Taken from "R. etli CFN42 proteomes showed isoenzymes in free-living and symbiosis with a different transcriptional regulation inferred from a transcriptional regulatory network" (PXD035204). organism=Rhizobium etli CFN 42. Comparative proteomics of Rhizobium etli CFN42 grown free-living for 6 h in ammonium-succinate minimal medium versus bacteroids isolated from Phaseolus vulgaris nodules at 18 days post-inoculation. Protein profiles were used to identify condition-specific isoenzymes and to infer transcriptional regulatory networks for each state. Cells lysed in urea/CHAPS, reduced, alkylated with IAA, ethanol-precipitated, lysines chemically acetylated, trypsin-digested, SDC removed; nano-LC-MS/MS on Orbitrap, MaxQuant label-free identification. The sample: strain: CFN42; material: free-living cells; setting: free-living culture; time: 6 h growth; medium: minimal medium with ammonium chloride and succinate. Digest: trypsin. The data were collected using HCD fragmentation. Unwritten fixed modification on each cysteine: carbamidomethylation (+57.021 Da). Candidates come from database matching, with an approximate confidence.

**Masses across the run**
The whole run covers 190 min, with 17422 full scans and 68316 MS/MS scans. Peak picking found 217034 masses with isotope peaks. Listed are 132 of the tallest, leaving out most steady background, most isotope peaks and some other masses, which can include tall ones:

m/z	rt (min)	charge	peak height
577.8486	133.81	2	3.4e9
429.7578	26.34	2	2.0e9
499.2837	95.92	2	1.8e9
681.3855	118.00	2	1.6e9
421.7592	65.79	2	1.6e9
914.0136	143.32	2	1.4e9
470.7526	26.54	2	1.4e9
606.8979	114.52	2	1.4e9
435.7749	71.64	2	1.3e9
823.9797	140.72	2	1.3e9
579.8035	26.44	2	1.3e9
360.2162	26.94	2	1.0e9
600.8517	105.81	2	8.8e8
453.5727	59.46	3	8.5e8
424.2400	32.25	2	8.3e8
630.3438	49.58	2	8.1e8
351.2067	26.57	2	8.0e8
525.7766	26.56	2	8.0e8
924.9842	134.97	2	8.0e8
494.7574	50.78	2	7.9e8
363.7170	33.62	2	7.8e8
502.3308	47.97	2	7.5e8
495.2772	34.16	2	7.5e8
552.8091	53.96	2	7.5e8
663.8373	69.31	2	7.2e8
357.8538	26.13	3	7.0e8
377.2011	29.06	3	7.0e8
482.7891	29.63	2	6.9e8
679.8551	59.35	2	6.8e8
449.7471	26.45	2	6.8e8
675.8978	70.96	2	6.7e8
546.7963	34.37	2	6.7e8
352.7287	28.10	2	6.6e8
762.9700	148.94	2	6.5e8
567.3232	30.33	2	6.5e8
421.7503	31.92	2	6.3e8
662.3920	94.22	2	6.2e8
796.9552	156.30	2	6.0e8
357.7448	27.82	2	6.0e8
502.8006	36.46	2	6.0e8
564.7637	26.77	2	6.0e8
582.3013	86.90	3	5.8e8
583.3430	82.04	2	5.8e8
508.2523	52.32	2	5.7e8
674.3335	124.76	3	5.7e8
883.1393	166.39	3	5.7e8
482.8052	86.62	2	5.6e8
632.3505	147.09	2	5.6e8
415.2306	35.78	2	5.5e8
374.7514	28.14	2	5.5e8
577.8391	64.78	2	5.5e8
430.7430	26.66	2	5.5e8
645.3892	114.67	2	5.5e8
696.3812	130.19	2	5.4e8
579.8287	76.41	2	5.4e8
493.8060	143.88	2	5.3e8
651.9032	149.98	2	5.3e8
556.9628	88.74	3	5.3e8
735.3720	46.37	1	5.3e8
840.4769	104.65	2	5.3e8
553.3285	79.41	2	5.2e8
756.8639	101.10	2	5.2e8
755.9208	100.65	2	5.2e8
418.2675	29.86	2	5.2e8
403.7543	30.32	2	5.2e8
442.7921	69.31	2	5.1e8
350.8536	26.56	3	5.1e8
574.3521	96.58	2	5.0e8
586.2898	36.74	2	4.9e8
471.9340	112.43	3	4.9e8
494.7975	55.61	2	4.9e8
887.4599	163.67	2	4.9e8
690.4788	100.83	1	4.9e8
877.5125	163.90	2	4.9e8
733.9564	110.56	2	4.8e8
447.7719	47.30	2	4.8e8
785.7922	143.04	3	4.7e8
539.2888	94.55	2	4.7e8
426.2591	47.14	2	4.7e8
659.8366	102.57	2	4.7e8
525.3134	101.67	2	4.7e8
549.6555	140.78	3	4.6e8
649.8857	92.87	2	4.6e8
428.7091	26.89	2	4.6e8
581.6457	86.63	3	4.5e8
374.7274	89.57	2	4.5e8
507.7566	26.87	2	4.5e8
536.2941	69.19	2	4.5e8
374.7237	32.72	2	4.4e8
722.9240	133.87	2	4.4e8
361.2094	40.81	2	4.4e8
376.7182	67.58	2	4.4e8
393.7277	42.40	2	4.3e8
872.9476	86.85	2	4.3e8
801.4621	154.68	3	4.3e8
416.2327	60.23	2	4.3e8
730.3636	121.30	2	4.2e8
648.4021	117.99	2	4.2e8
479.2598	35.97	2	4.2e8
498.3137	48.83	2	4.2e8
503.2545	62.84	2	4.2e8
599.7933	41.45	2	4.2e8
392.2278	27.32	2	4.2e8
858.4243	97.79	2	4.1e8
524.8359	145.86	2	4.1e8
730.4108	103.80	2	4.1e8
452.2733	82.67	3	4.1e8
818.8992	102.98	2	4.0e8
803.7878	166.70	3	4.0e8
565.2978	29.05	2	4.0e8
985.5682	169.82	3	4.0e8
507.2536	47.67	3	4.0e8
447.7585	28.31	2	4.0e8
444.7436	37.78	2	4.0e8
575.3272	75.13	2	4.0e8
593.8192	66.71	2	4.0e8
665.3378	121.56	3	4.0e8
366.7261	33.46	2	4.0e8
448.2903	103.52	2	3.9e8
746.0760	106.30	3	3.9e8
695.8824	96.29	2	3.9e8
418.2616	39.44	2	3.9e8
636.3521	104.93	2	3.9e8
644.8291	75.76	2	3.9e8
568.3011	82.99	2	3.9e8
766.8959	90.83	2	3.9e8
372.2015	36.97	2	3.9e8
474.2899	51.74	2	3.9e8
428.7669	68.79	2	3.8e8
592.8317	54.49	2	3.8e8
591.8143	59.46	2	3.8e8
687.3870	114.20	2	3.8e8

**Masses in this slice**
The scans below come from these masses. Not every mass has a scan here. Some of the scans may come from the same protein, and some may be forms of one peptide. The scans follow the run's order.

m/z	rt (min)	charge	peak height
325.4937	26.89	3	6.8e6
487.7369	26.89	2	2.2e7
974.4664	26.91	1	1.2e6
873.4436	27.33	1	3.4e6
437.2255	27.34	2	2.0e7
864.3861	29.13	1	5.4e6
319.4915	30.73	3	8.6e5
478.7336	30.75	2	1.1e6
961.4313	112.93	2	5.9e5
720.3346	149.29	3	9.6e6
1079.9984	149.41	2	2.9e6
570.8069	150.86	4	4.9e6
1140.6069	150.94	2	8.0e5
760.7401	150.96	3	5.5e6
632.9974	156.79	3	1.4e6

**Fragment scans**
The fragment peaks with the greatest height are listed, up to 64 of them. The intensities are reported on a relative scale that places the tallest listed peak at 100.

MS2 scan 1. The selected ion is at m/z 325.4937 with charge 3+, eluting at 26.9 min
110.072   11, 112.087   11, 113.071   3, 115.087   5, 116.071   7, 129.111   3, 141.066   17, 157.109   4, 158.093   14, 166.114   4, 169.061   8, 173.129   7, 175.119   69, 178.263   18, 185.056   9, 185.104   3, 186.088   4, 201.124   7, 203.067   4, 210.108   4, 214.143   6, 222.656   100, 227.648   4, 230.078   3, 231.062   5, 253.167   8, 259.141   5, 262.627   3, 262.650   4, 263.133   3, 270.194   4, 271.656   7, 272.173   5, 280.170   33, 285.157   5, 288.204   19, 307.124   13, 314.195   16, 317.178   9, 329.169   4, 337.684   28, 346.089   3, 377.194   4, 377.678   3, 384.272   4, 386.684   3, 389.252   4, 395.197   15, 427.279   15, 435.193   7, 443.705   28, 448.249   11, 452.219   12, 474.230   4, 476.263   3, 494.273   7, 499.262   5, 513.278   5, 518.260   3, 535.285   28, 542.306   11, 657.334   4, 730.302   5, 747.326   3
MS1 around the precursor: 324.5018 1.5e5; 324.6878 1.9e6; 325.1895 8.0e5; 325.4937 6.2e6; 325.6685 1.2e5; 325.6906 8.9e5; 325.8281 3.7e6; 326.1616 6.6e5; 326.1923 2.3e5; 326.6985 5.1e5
Peak assignments:
| m/z | ion |
|---|---|
| 112.087 | immonium R-NH3 |
| 157.109 | y1-H2O+ |
| 158.093 | a2+ |
| 166.114 | y2++ |
| 169.061 | b2-NH3+ |
| 175.119 | y1+ |
| 186.088 | b2+ |
| 203.067 | int DD-CO |
| 214.143 | y3-NH3++ |
| 222.656 | y3++ |
| 230.078 | int ND |
| 231.062 | int DD |
| 270.194 | int LR |
| 271.656 | y4-NH3++ |
| 280.170 | y4++ |
| 314.195 | y2-NH3+ |
| 329.169 | y5-NH3++ |
| 337.684 | y5++ |
| 346.089 | int DDD |
| 386.684 | y6-NH3++ |
| 395.197 | y6++ |
| 427.279 | y3-NH3+ |
| 443.705 | y7-NH3++ |
| 452.219 | y7++ |
| 542.306 | y4-NH3+ |
| 657.334 | y5-NH3+ |
Proposed peptide: ANDDDLRR (0.99)
Protein: Probable phosphoketolase (RHE_CH03442, Q2K4N7)

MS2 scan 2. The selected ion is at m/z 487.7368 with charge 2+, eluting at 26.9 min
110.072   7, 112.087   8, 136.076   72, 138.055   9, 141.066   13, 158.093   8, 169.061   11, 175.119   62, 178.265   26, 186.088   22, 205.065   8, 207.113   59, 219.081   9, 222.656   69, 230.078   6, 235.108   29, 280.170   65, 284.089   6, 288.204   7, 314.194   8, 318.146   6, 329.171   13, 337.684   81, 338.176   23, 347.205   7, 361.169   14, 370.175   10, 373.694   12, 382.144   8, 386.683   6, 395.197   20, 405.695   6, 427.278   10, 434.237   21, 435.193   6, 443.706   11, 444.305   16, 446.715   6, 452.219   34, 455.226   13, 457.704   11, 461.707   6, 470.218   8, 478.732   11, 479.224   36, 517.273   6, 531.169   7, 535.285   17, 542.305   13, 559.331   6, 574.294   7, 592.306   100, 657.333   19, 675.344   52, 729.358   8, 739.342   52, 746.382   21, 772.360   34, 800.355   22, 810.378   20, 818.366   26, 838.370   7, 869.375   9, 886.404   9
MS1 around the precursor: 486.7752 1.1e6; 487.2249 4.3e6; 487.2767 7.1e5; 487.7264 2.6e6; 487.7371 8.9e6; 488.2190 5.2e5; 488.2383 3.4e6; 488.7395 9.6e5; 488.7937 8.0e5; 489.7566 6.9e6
Same neutral mass as scan 1, in a different charge state and at about the same time. The peaks in common include that scan's b2+, y1+, y4++, y5++, y6++ and y7++.
Peak assignments:
| m/z | ion |
|---|---|
| 112.087 | immonium R-NH3 |
| 158.093 | a2+ |
| 169.061 | b2-NH3+ |
| 175.119 | y1+ |
| 186.088 | b2+ |
| 280.170 | y4++ |
| 284.089 | b3-NH3+ |
| 314.194 | y2-NH3+ |
| 329.171 | y5-NH3++ |
| 337.684 | y5++ |
| 386.683 | y6-NH3++ |
| 395.197 | y6++ |
| 427.278 | y3-NH3+ |
| 443.706 | y7-NH3++ |
| 444.305 | y3+ |
| 452.219 | y7++ |
| 478.732 | precursor-H2O++ |
| 479.224 | precursor-NH3++ |
| 531.169 | b5+ |
| 542.305 | y4-NH3+ |
| 559.331 | y4+ |
| 657.333 | y5-NH3+ |
| 772.360 | y6-NH3+ |
| 800.355 | b7+ |
| 886.404 | y7-NH3+ |
Proposed peptide: ANDDDLRR (0.99)
Protein: Probable phosphoketolase (RHE_CH03442, Q2K4N7)
Likely also present: YAM[Oxidation]GTSTAR, charge 2, m/z 487.22; its peaks: b2+ 235.108, y3+ 347.205, b3+ 382.144, y4+ 434.237, y5+ 535.285, y6+ 592.306, y7+ 739.342, y8+ 810.378

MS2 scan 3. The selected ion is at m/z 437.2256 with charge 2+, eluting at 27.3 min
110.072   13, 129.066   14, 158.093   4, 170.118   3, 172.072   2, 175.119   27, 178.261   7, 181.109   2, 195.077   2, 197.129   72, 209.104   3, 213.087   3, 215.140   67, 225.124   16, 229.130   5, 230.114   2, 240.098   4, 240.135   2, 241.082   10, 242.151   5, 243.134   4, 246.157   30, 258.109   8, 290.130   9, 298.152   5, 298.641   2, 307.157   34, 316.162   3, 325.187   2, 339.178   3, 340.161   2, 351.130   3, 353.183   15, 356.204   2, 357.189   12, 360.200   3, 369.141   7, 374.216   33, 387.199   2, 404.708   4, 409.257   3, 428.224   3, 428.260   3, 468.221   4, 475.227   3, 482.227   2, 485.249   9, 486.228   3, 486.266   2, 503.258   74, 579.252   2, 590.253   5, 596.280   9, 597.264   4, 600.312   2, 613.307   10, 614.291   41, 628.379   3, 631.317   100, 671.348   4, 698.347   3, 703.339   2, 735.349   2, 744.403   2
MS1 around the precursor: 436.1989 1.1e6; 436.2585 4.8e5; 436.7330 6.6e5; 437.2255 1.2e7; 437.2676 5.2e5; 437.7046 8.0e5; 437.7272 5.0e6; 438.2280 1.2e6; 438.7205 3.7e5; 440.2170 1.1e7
Peak assignments:
| m/z | ion |
|---|---|
| 158.093 | y1-NH3+ |
| 175.119 | y1+ |
| 215.140 | a2+ |
| 225.124 | b2-H2O+ |
| 229.130 | y2-NH3+ |
| 230.114 | int QE-CO |
| 240.098 | int QE-H2O |
| 242.151 | int IQ |
| 243.134 | b2+ |
| 246.157 | y2+ |
| 258.109 | int QE |
| 307.157 | y5-H2O++ |
| 316.162 | y5++ |
| 353.183 | b3-H2O+ |
| 356.204 | y3-H2O+ |
| 357.189 | y3-NH3+ |
| 374.216 | y3+ |
| 428.224 | precursor-H2O++ |
| 482.227 | b4-H2O+ |
| 485.249 | y4-H2O+ |
| 486.228 | y4-NH3+ |
| 503.258 | y4+ |
| 613.307 | y5-H2O+ |
| 614.291 | y5-NH3+ |
| 631.317 | y5+ |
| 744.403 | y6+ |
Proposed peptide: EIQEQAR (0.99)
Protein: Probable phosphoketolase (RHE_CH03442, Q2K4N7)

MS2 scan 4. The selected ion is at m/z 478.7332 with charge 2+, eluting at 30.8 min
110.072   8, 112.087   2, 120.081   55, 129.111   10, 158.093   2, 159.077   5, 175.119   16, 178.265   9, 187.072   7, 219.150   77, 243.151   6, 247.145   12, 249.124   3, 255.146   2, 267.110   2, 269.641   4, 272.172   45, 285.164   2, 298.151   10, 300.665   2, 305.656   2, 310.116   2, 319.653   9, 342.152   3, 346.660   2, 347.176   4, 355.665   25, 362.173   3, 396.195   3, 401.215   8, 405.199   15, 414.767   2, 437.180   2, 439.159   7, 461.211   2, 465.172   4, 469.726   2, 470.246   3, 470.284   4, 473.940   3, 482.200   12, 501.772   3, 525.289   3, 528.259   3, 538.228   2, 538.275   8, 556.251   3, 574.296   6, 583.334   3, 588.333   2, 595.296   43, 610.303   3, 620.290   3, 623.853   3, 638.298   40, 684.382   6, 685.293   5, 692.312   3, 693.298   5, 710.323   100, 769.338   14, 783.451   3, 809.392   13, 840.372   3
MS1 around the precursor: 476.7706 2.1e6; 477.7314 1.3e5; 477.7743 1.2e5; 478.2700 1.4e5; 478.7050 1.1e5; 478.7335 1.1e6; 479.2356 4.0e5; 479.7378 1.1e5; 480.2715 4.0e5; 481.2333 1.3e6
Peak assignments:
| m/z | ion |
|---|---|
| 110.072 | immonium H |
| 112.087 | immonium R-NH3 |
| 120.081 | immonium F |
| 158.093 | y1-NH3+ |
| 175.119 | y1+ |
| 219.150 | a2+ |
| 247.145 | b2+ |
| 255.146 | y2-NH3+ |
| 267.110 | int HE |
| 269.641 | y4++ |
| 272.172 | y2+ |
| 298.151 | y5++ |
| 310.116 | int DGH |
| 346.660 | y6-H2O++ |
| 355.665 | y6++ |
| 362.173 | b3+ |
| 396.195 | y7-H2O++ |
| 401.215 | y3+ |
| 405.199 | y7++ |
| 439.159 | int DGHE |
| 469.726 | precursor-H2O++ |
| 528.259 | a5+ |
| 538.275 | y4+ |
| 556.251 | b5+ |
| 595.296 | y5+ |
| 685.293 | b6+ |
| 692.312 | y6-H2O+ |
| 693.298 | y6-NH3+ |
| 710.323 | y6+ |
| 809.392 | y7+ |
Proposed peptide: FVDGHEPR (0.99)
Protein: Probable phosphoketolase (RHE_CH03442, Q2K4N7)

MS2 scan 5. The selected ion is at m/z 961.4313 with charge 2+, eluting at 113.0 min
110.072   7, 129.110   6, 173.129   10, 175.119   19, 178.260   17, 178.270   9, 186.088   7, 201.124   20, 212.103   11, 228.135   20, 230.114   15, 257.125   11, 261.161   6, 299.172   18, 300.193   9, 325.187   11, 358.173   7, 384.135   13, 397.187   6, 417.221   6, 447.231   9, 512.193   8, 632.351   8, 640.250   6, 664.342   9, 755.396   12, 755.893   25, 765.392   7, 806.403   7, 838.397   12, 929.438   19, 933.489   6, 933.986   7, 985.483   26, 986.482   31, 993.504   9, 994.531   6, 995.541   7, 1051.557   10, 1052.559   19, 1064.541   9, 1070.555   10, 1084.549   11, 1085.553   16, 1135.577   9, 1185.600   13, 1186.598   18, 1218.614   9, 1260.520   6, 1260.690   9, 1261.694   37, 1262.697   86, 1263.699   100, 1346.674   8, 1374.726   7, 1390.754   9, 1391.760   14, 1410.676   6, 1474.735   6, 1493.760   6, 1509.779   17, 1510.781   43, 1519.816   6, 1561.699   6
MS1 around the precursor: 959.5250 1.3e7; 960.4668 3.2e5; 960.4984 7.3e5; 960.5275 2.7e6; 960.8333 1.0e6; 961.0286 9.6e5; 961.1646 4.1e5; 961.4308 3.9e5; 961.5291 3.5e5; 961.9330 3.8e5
Peak assignments:
| m/z | ion |
|---|---|
| 110.072 | immonium H |
| 175.119 | y1+ |
| 384.135 | b3+ |
| 512.193 | b4+ |
| 640.250 | b5+ |
| 664.342 | y5+ |
| 806.403 | y14-CH4SO++ |
| 838.397 | y14++ |
| 929.438 | precursor-CH4SO++ |
| 993.504 | y8+ |
| 1064.541 | y9+ |
| 1135.577 | y10+ |
| 1218.614 | y11-CH4SO+ |
| 1346.674 | y12-CH4SO+ |
| 1410.676 | y12+ |
| 1474.735 | y13-CH4SO+ |
Proposed peptide: DMHQQM[Oxidation]AATLDQVFDR (0.90)
Protein: Probable phosphoketolase (RHE_CH03442, Q2K4N7)
Likely also present: INAASANVTTAGAGGLPNLTVGGSHTVSGQR, charge 3, m/z 960.16; its peaks: b2+ 228.135, b3+ 299.172, y4+ 447.231, y10+ 985.483, y11+ 1084.549, y12+ 1185.600, y15+ 1509.779

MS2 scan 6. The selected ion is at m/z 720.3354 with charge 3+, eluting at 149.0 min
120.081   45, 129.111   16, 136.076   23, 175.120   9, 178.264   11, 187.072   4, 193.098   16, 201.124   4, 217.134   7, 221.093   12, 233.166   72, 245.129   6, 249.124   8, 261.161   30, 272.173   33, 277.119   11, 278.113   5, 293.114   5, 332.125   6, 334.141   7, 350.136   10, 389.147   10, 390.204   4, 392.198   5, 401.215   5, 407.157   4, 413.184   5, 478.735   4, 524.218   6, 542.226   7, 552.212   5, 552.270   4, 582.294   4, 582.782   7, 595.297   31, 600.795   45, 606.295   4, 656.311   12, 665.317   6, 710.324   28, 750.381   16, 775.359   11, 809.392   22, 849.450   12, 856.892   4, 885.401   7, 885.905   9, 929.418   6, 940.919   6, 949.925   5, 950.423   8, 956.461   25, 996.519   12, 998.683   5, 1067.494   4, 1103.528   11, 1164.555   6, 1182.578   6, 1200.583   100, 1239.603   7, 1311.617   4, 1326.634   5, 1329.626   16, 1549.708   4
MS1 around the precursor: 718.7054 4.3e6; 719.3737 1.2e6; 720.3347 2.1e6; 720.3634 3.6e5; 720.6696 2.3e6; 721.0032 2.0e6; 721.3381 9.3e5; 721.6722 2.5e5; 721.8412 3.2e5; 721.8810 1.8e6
Compared with scan 4, this peptide measures about 1202.53 Da heavier. Recurring here: that scan's y1+, y2+, y3+, y5+, y6+ and y7+.
Peak assignments:
| m/z | ion |
|---|---|
| 120.081 | immonium F |
| 136.076 | immonium Y |
| 175.120 | y1+ |
| 187.072 | int EG |
| 193.098 | int GY-CO |
| 217.134 | int PF-CO |
| 221.093 | int GY |
| 233.166 | a2+ |
| 245.129 | int PF |
| 249.124 | int FE-CO |
| 261.161 | b2+ |
| 272.173 | y2+ |
| 277.119 | int FE |
| 278.113 | int GYG |
| 293.114 | int YE |
| 332.125 | int EGY-H2O |
| 334.141 | int FEG |
| 350.136 | int EGY |
| 390.204 | b3+ |
| 392.198 | int PFF |
| 401.215 | y3+ |
| 407.157 | int EGYG |
| 478.735 | y8++ |
| 552.270 | y9++ |
| 595.297 | y5+ |
| 600.795 | y10++ |
| 606.295 | int PFFVD |
| 656.311 | y11-H2O++ |
| 665.317 | y11++ |
| 710.324 | y6+ |
| 775.359 | y13++ |
| 809.392 | y7+ |
| 856.892 | y14++ |
| 885.401 | y15++ |
| 885.905 | y15++ M+1 |
| 940.919 | y16-H2O++ |
| 949.925 | y16++ |
| 950.423 | y16++ M+1 |
| 956.461 | y8+ |
| 1103.528 | y9+ |
| 1182.578 | y10-H2O+ |
| 1200.583 | y10+ |
| 1311.617 | y11-H2O+ |
| 1329.626 | y11+ |
| 1549.708 | y13+ |
Proposed peptide: LFEGYGYEPFFVDGHEPR (0.99)
Protein: Probable phosphoketolase (RHE_CH03442, Q2K4N7)

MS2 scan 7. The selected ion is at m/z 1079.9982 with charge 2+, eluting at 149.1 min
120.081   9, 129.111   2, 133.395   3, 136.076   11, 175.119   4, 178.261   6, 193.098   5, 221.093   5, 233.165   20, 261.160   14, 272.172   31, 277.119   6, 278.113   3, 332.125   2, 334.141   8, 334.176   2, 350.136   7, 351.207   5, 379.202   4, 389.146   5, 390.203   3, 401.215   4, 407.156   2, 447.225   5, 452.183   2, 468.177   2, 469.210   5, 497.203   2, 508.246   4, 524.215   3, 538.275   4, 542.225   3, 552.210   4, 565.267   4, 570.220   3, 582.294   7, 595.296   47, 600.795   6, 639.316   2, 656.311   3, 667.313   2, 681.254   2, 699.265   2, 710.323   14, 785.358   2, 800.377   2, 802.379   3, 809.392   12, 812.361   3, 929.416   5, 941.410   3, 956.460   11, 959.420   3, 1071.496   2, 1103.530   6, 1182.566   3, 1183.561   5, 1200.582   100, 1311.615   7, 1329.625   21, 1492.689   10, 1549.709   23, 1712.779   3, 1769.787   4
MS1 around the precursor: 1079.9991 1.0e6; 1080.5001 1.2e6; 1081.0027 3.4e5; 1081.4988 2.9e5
Same neutral mass as scan 6, at another charge and at about the same time. Shared peaks include scan 6's y6+, y7+, y8+, y9+, y10+, y10++, y11+ and y13+.
Peak assignments:
| m/z | ion |
|---|---|
| 120.081 | immonium F |
| 136.076 | immonium Y |
| 175.119 | y1+ |
| 193.098 | int GY-CO |
| 221.093 | int GY |
| 233.165 | a2+ |
| 261.160 | b2+ |
| 272.172 | y2+ |
| 277.119 | int FE |
| 278.113 | int GYG |
| 332.125 | int EGY-H2O |
| 334.141 | int FEG |
| 350.136 | int EGY |
| 390.203 | b3+ |
| 401.215 | y3+ |
| 407.156 | int EGYG |
| 447.225 | b4+ |
| 497.203 | int FEGY |
| 538.275 | y4+ |
| 595.296 | y5+ |
| 600.795 | y10++ |
| 639.316 | a6+ |
| 656.311 | y11-H2O++ |
| 667.313 | b6+ |
| 710.323 | y6+ |
| 809.392 | y7+ |
| 812.361 | b7-H2O+ |
| 941.410 | b8-H2O+ |
| 956.460 | y8+ |
| 959.420 | b8+ |
| 1071.496 | precursor-NH3++ |
| 1103.530 | y9+ |
| 1182.566 | y10-H2O+ |
| 1183.561 | y10-NH3+ |
| 1200.582 | y10+ |
| 1311.615 | y11-H2O+ |
| 1329.625 | y11+ |
| 1492.689 | y12+ |
| 1549.709 | y13+ |
| 1712.779 | y14+ |
| 1769.787 | y15+ |
Proposed peptide: LFEGYGYEPFFVDGHEPR (0.99)
Protein: Probable phosphoketolase (RHE_CH03442, Q2K4N7)

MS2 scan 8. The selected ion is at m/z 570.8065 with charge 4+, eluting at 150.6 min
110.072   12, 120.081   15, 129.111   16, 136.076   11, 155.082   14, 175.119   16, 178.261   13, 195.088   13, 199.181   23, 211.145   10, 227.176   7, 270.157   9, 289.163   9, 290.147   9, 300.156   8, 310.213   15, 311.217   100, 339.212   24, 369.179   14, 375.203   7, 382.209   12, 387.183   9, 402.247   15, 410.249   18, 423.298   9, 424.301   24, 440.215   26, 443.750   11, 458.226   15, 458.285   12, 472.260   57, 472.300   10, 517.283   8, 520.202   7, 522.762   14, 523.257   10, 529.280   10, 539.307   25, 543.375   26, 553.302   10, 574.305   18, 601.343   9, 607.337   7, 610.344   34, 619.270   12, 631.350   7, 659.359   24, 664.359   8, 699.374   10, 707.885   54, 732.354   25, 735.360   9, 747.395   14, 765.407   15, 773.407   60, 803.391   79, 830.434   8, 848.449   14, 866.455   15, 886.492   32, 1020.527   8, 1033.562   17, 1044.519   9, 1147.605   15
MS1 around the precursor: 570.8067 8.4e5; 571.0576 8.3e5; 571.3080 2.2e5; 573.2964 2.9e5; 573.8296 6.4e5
Peak assignments:
| m/z | ion |
|---|---|
| 110.072 | immonium H |
| 120.081 | immonium F |
| 136.076 | immonium Y |
| 155.082 | int PG |
| 175.119 | y1+ |
| 195.088 | int GH |
| 199.181 | a2+ |
| 227.176 | b2+ |
| 270.157 | y4++ |
| 289.163 | y2+ |
| 300.156 | int TTP |
| 375.203 | int LNF |
| 382.209 | int PGLN |
| 402.247 | y3+ |
| 443.750 | y7++ |
| 472.260 | y12+++ |
| 517.283 | y8++ |
| 529.280 | int PGLNF |
| 539.307 | y4+ |
| 574.305 | y9++ |
| 607.337 | b5+ |
| 610.344 | y5+ |
| 659.359 | y11++ |
| 664.359 | b6+ |
| 699.374 | y12-NH3++ |
| 707.885 | y12++ |
| 747.395 | b7-H2O+ |
| 765.407 | b7+ |
| 773.407 | y6+ |
| 848.449 | b8-H2O+ |
| 866.455 | b8+ |
| 886.492 | y7+ |
| 1020.527 | b10+ |
| 1033.562 | y8+ |
| 1147.605 | y9+ |
Proposed peptide: LLGHWGTTPGLNFLYAHLNR (0.55) or LLGHWGTTPGLNFIYAHLNR (0.40)
Protein: Probable phosphoketolase (RHE_CH03442, Q2K4N7)

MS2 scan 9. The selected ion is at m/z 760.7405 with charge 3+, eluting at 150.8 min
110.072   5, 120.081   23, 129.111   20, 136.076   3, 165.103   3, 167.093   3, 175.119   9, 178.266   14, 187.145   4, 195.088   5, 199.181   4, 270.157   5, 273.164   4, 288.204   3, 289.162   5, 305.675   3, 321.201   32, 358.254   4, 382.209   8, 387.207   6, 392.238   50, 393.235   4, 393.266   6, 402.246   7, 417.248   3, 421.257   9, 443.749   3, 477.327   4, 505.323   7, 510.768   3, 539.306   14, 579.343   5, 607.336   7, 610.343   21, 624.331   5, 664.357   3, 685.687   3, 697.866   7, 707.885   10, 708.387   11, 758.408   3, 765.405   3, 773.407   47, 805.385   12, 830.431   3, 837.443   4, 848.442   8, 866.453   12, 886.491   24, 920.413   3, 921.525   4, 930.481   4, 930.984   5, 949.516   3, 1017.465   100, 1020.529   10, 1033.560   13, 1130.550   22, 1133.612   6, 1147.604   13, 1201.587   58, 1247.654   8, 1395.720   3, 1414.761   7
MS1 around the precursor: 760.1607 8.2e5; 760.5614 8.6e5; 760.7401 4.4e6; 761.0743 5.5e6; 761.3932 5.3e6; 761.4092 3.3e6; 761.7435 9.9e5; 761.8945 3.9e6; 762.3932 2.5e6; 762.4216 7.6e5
Peak assignments:
| m/z | ion |
|---|---|
| 110.072 | immonium H |
| 120.081 | immonium F |
| 136.076 | immonium Y |
| 167.093 | int GH-CO |
| 175.119 | y1+ |
| 195.088 | int GH |
| 199.181 | a2+ |
| 270.157 | y4++ |
| 289.162 | y2+ |
| 305.675 | y5++ |
| 382.209 | int PGLN |
| 387.207 | y6++ |
| 402.246 | y3+ |
| 421.257 | b4+ |
| 443.749 | y7++ |
| 510.768 | b10++ |
| 539.306 | y4+ |
| 579.343 | a5+ |
| 607.336 | b5+ |
| 610.343 | y5+ |
| 624.331 | b12++ |
| 664.357 | b6+ |
| 697.866 | b13++ |
| 707.885 | y12++ |
| 708.387 | y12++ M+1 |
| 758.408 | y13++ |
| 765.405 | b7+ |
| 773.407 | y6+ |
| 837.443 | y15++ |
| 848.442 | b8-H2O+ |
| 866.453 | b8+ |
| 886.491 | y7+ |
| 930.481 | y16++ |
| 930.984 | b17-H2O++ |
| 1020.529 | b10+ |
| 1033.560 | y8+ |
| 1133.612 | b11+ |
| 1147.604 | y9+ |
| 1247.654 | b12+ |
| 1414.761 | y12+ |
Proposed peptide: LLGHWGTTPGLNFLYAHLNR (0.55) or LLGHWGTTPGLNFIYAHLNR (0.40)
Protein: Probable phosphoketolase (RHE_CH03442, Q2K4N7)

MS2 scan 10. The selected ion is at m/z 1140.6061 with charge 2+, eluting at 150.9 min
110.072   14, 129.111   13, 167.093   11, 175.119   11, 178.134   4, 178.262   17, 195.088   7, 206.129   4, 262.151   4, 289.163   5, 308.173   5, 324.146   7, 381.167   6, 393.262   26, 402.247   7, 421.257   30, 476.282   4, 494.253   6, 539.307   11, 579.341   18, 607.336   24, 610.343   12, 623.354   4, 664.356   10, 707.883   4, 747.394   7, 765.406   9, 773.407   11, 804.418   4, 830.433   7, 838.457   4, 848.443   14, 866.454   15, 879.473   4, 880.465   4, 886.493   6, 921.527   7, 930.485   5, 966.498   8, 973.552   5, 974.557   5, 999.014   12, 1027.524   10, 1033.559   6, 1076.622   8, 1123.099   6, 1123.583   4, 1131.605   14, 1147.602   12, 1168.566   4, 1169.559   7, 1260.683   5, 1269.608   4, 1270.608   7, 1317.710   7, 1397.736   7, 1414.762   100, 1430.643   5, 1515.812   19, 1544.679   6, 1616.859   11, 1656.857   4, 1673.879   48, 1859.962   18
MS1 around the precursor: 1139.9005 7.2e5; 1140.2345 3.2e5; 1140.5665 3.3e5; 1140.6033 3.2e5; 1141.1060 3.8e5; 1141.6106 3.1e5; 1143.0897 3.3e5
Peak assignments:
| m/z | ion |
|---|---|
| 110.072 | immonium H |
| 167.093 | int GH-CO |
| 175.119 | y1+ |
| 195.088 | int GH |
| 289.163 | y2+ |
| 308.173 | int LGH |
| 324.146 | int HW |
| 381.167 | int GHW |
| 393.262 | a4+ |
| 402.247 | y3+ |
| 421.257 | b4+ |
| 494.253 | int LGHW |
| 539.307 | y4+ |
| 579.341 | a5+ |
| 607.336 | b5+ |
| 610.343 | y5+ |
| 664.356 | b6+ |
| 707.883 | y12++ |
| 747.394 | b7-H2O+ |
| 765.406 | b7+ |
| 773.407 | y6+ |
| 838.457 | a8+ |
| 848.443 | b8-H2O+ |
| 866.454 | b8+ |
| 886.493 | y7+ |
| 930.485 | y16++ |
| 999.014 | y17++ |
| 1027.524 | y18++ |
| 1033.559 | y8+ |
| 1131.605 | precursor-H2O++ |
| 1147.602 | y9+ |
| 1260.683 | y10+ |
| 1317.710 | y11+ |
| 1397.736 | y12-NH3+ |
| 1414.762 | y12+ |
| 1515.812 | y13+ |
| 1616.859 | y14+ |
| 1656.857 | y15-NH3+ |
| 1673.879 | y15+ |
| 1859.962 | y16+ |
Proposed peptide: LLGHWGTTPGLNFLYAHLNR (0.55) or LLGHWGTTPGLNFIYAHLNR (0.40)
Protein: Probable phosphoketolase (RHE_CH03442, Q2K4N7)

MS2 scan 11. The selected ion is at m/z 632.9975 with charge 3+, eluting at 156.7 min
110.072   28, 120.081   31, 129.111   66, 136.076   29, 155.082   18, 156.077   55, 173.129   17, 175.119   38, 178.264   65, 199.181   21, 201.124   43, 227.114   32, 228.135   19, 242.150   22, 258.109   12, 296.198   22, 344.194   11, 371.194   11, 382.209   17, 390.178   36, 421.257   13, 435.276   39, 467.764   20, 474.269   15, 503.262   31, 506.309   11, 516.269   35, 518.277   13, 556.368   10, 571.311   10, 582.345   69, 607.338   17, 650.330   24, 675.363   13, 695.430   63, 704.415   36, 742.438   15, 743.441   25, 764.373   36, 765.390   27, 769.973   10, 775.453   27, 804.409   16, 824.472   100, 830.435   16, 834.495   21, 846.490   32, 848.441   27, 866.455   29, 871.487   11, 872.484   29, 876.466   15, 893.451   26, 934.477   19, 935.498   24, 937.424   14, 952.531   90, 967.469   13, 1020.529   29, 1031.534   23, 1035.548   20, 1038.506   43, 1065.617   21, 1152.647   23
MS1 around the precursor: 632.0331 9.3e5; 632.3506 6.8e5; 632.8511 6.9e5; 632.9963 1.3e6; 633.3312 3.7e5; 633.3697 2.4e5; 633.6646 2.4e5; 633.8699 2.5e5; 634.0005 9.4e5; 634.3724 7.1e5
Peak assignments:
| m/z | ion |
|---|---|
| 110.072 | immonium H |
| 120.081 | immonium F |
| 136.076 | immonium Y |
| 156.077 | y1+ |
| 199.181 | a2+ |
| 227.114 | y2+ |
| 382.209 | int PGLN |
| 390.178 | y3+ |
| 421.257 | b4+ |
| 503.262 | y4+ |
| 516.269 | y9++ |
| 607.338 | b5+ |
| 650.330 | y5+ |
| 764.373 | y6+ |
| 848.441 | b8-H2O+ |
| 866.455 | b8+ |
| 934.477 | y8+ |
| 1020.529 | b10+ |
| 1031.534 | y9+ |
Proposed peptide: LLGHWGTTPGLNFLYAH (0.50) or LLGHWGTTPGLNFIYAH (0.50)
Protein: Probable phosphoketolase (RHE_CH03442, Q2K4N7)

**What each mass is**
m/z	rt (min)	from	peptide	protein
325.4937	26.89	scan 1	ANDDDLRR	Probable phosphoketolase (Q2K4N7)
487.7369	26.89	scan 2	ANDDDLRR	Probable phosphoketolase (Q2K4N7)
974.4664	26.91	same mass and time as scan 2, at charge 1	ANDDDLRR	Probable phosphoketolase (Q2K4N7)
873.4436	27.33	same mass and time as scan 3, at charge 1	EIQEQAR	Probable phosphoketolase (Q2K4N7)
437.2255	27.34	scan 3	EIQEQAR	Probable phosphoketolase (Q2K4N7)
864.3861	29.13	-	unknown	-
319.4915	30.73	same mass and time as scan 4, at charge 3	FVDGHEPR	Probable phosphoketolase (Q2K4N7)
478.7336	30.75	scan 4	FVDGHEPR	Probable phosphoketolase (Q2K4N7)
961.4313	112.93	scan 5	DMHQQM[Oxidation]AATLDQVFDR	Probable phosphoketolase (Q2K4N7)
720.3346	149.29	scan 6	LFEGYGYEPFFVDGHEPR	Probable phosphoketolase (Q2K4N7)
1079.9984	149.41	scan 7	LFEGYGYEPFFVDGHEPR	Probable phosphoketolase (Q2K4N7)
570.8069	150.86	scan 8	LLGHWGTTPGLNFLYAHLNR (I or L uncertain)	Probable phosphoketolase (Q2K4N7)
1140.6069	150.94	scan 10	LLGHWGTTPGLNFLYAHLNR (I or L uncertain)	Probable phosphoketolase (Q2K4N7)
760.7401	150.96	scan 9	LLGHWGTTPGLNFLYAHLNR (I or L uncertain)	Probable phosphoketolase (Q2K4N7)
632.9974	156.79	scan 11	LLGHWGTTPGLNFLYAH (I or L uncertain)	Probable phosphoketolase (Q2K4N7)

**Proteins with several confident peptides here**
- Scans 1, 2, 3, 4, 5, 6, 7, 8, 9, 10 and 11: 7 peptides of Probable phosphoketolase (RHE_CH03442, Q2K4N7). These scans cover residues 55-74, 222-263 and 266-272 of its 795 residues.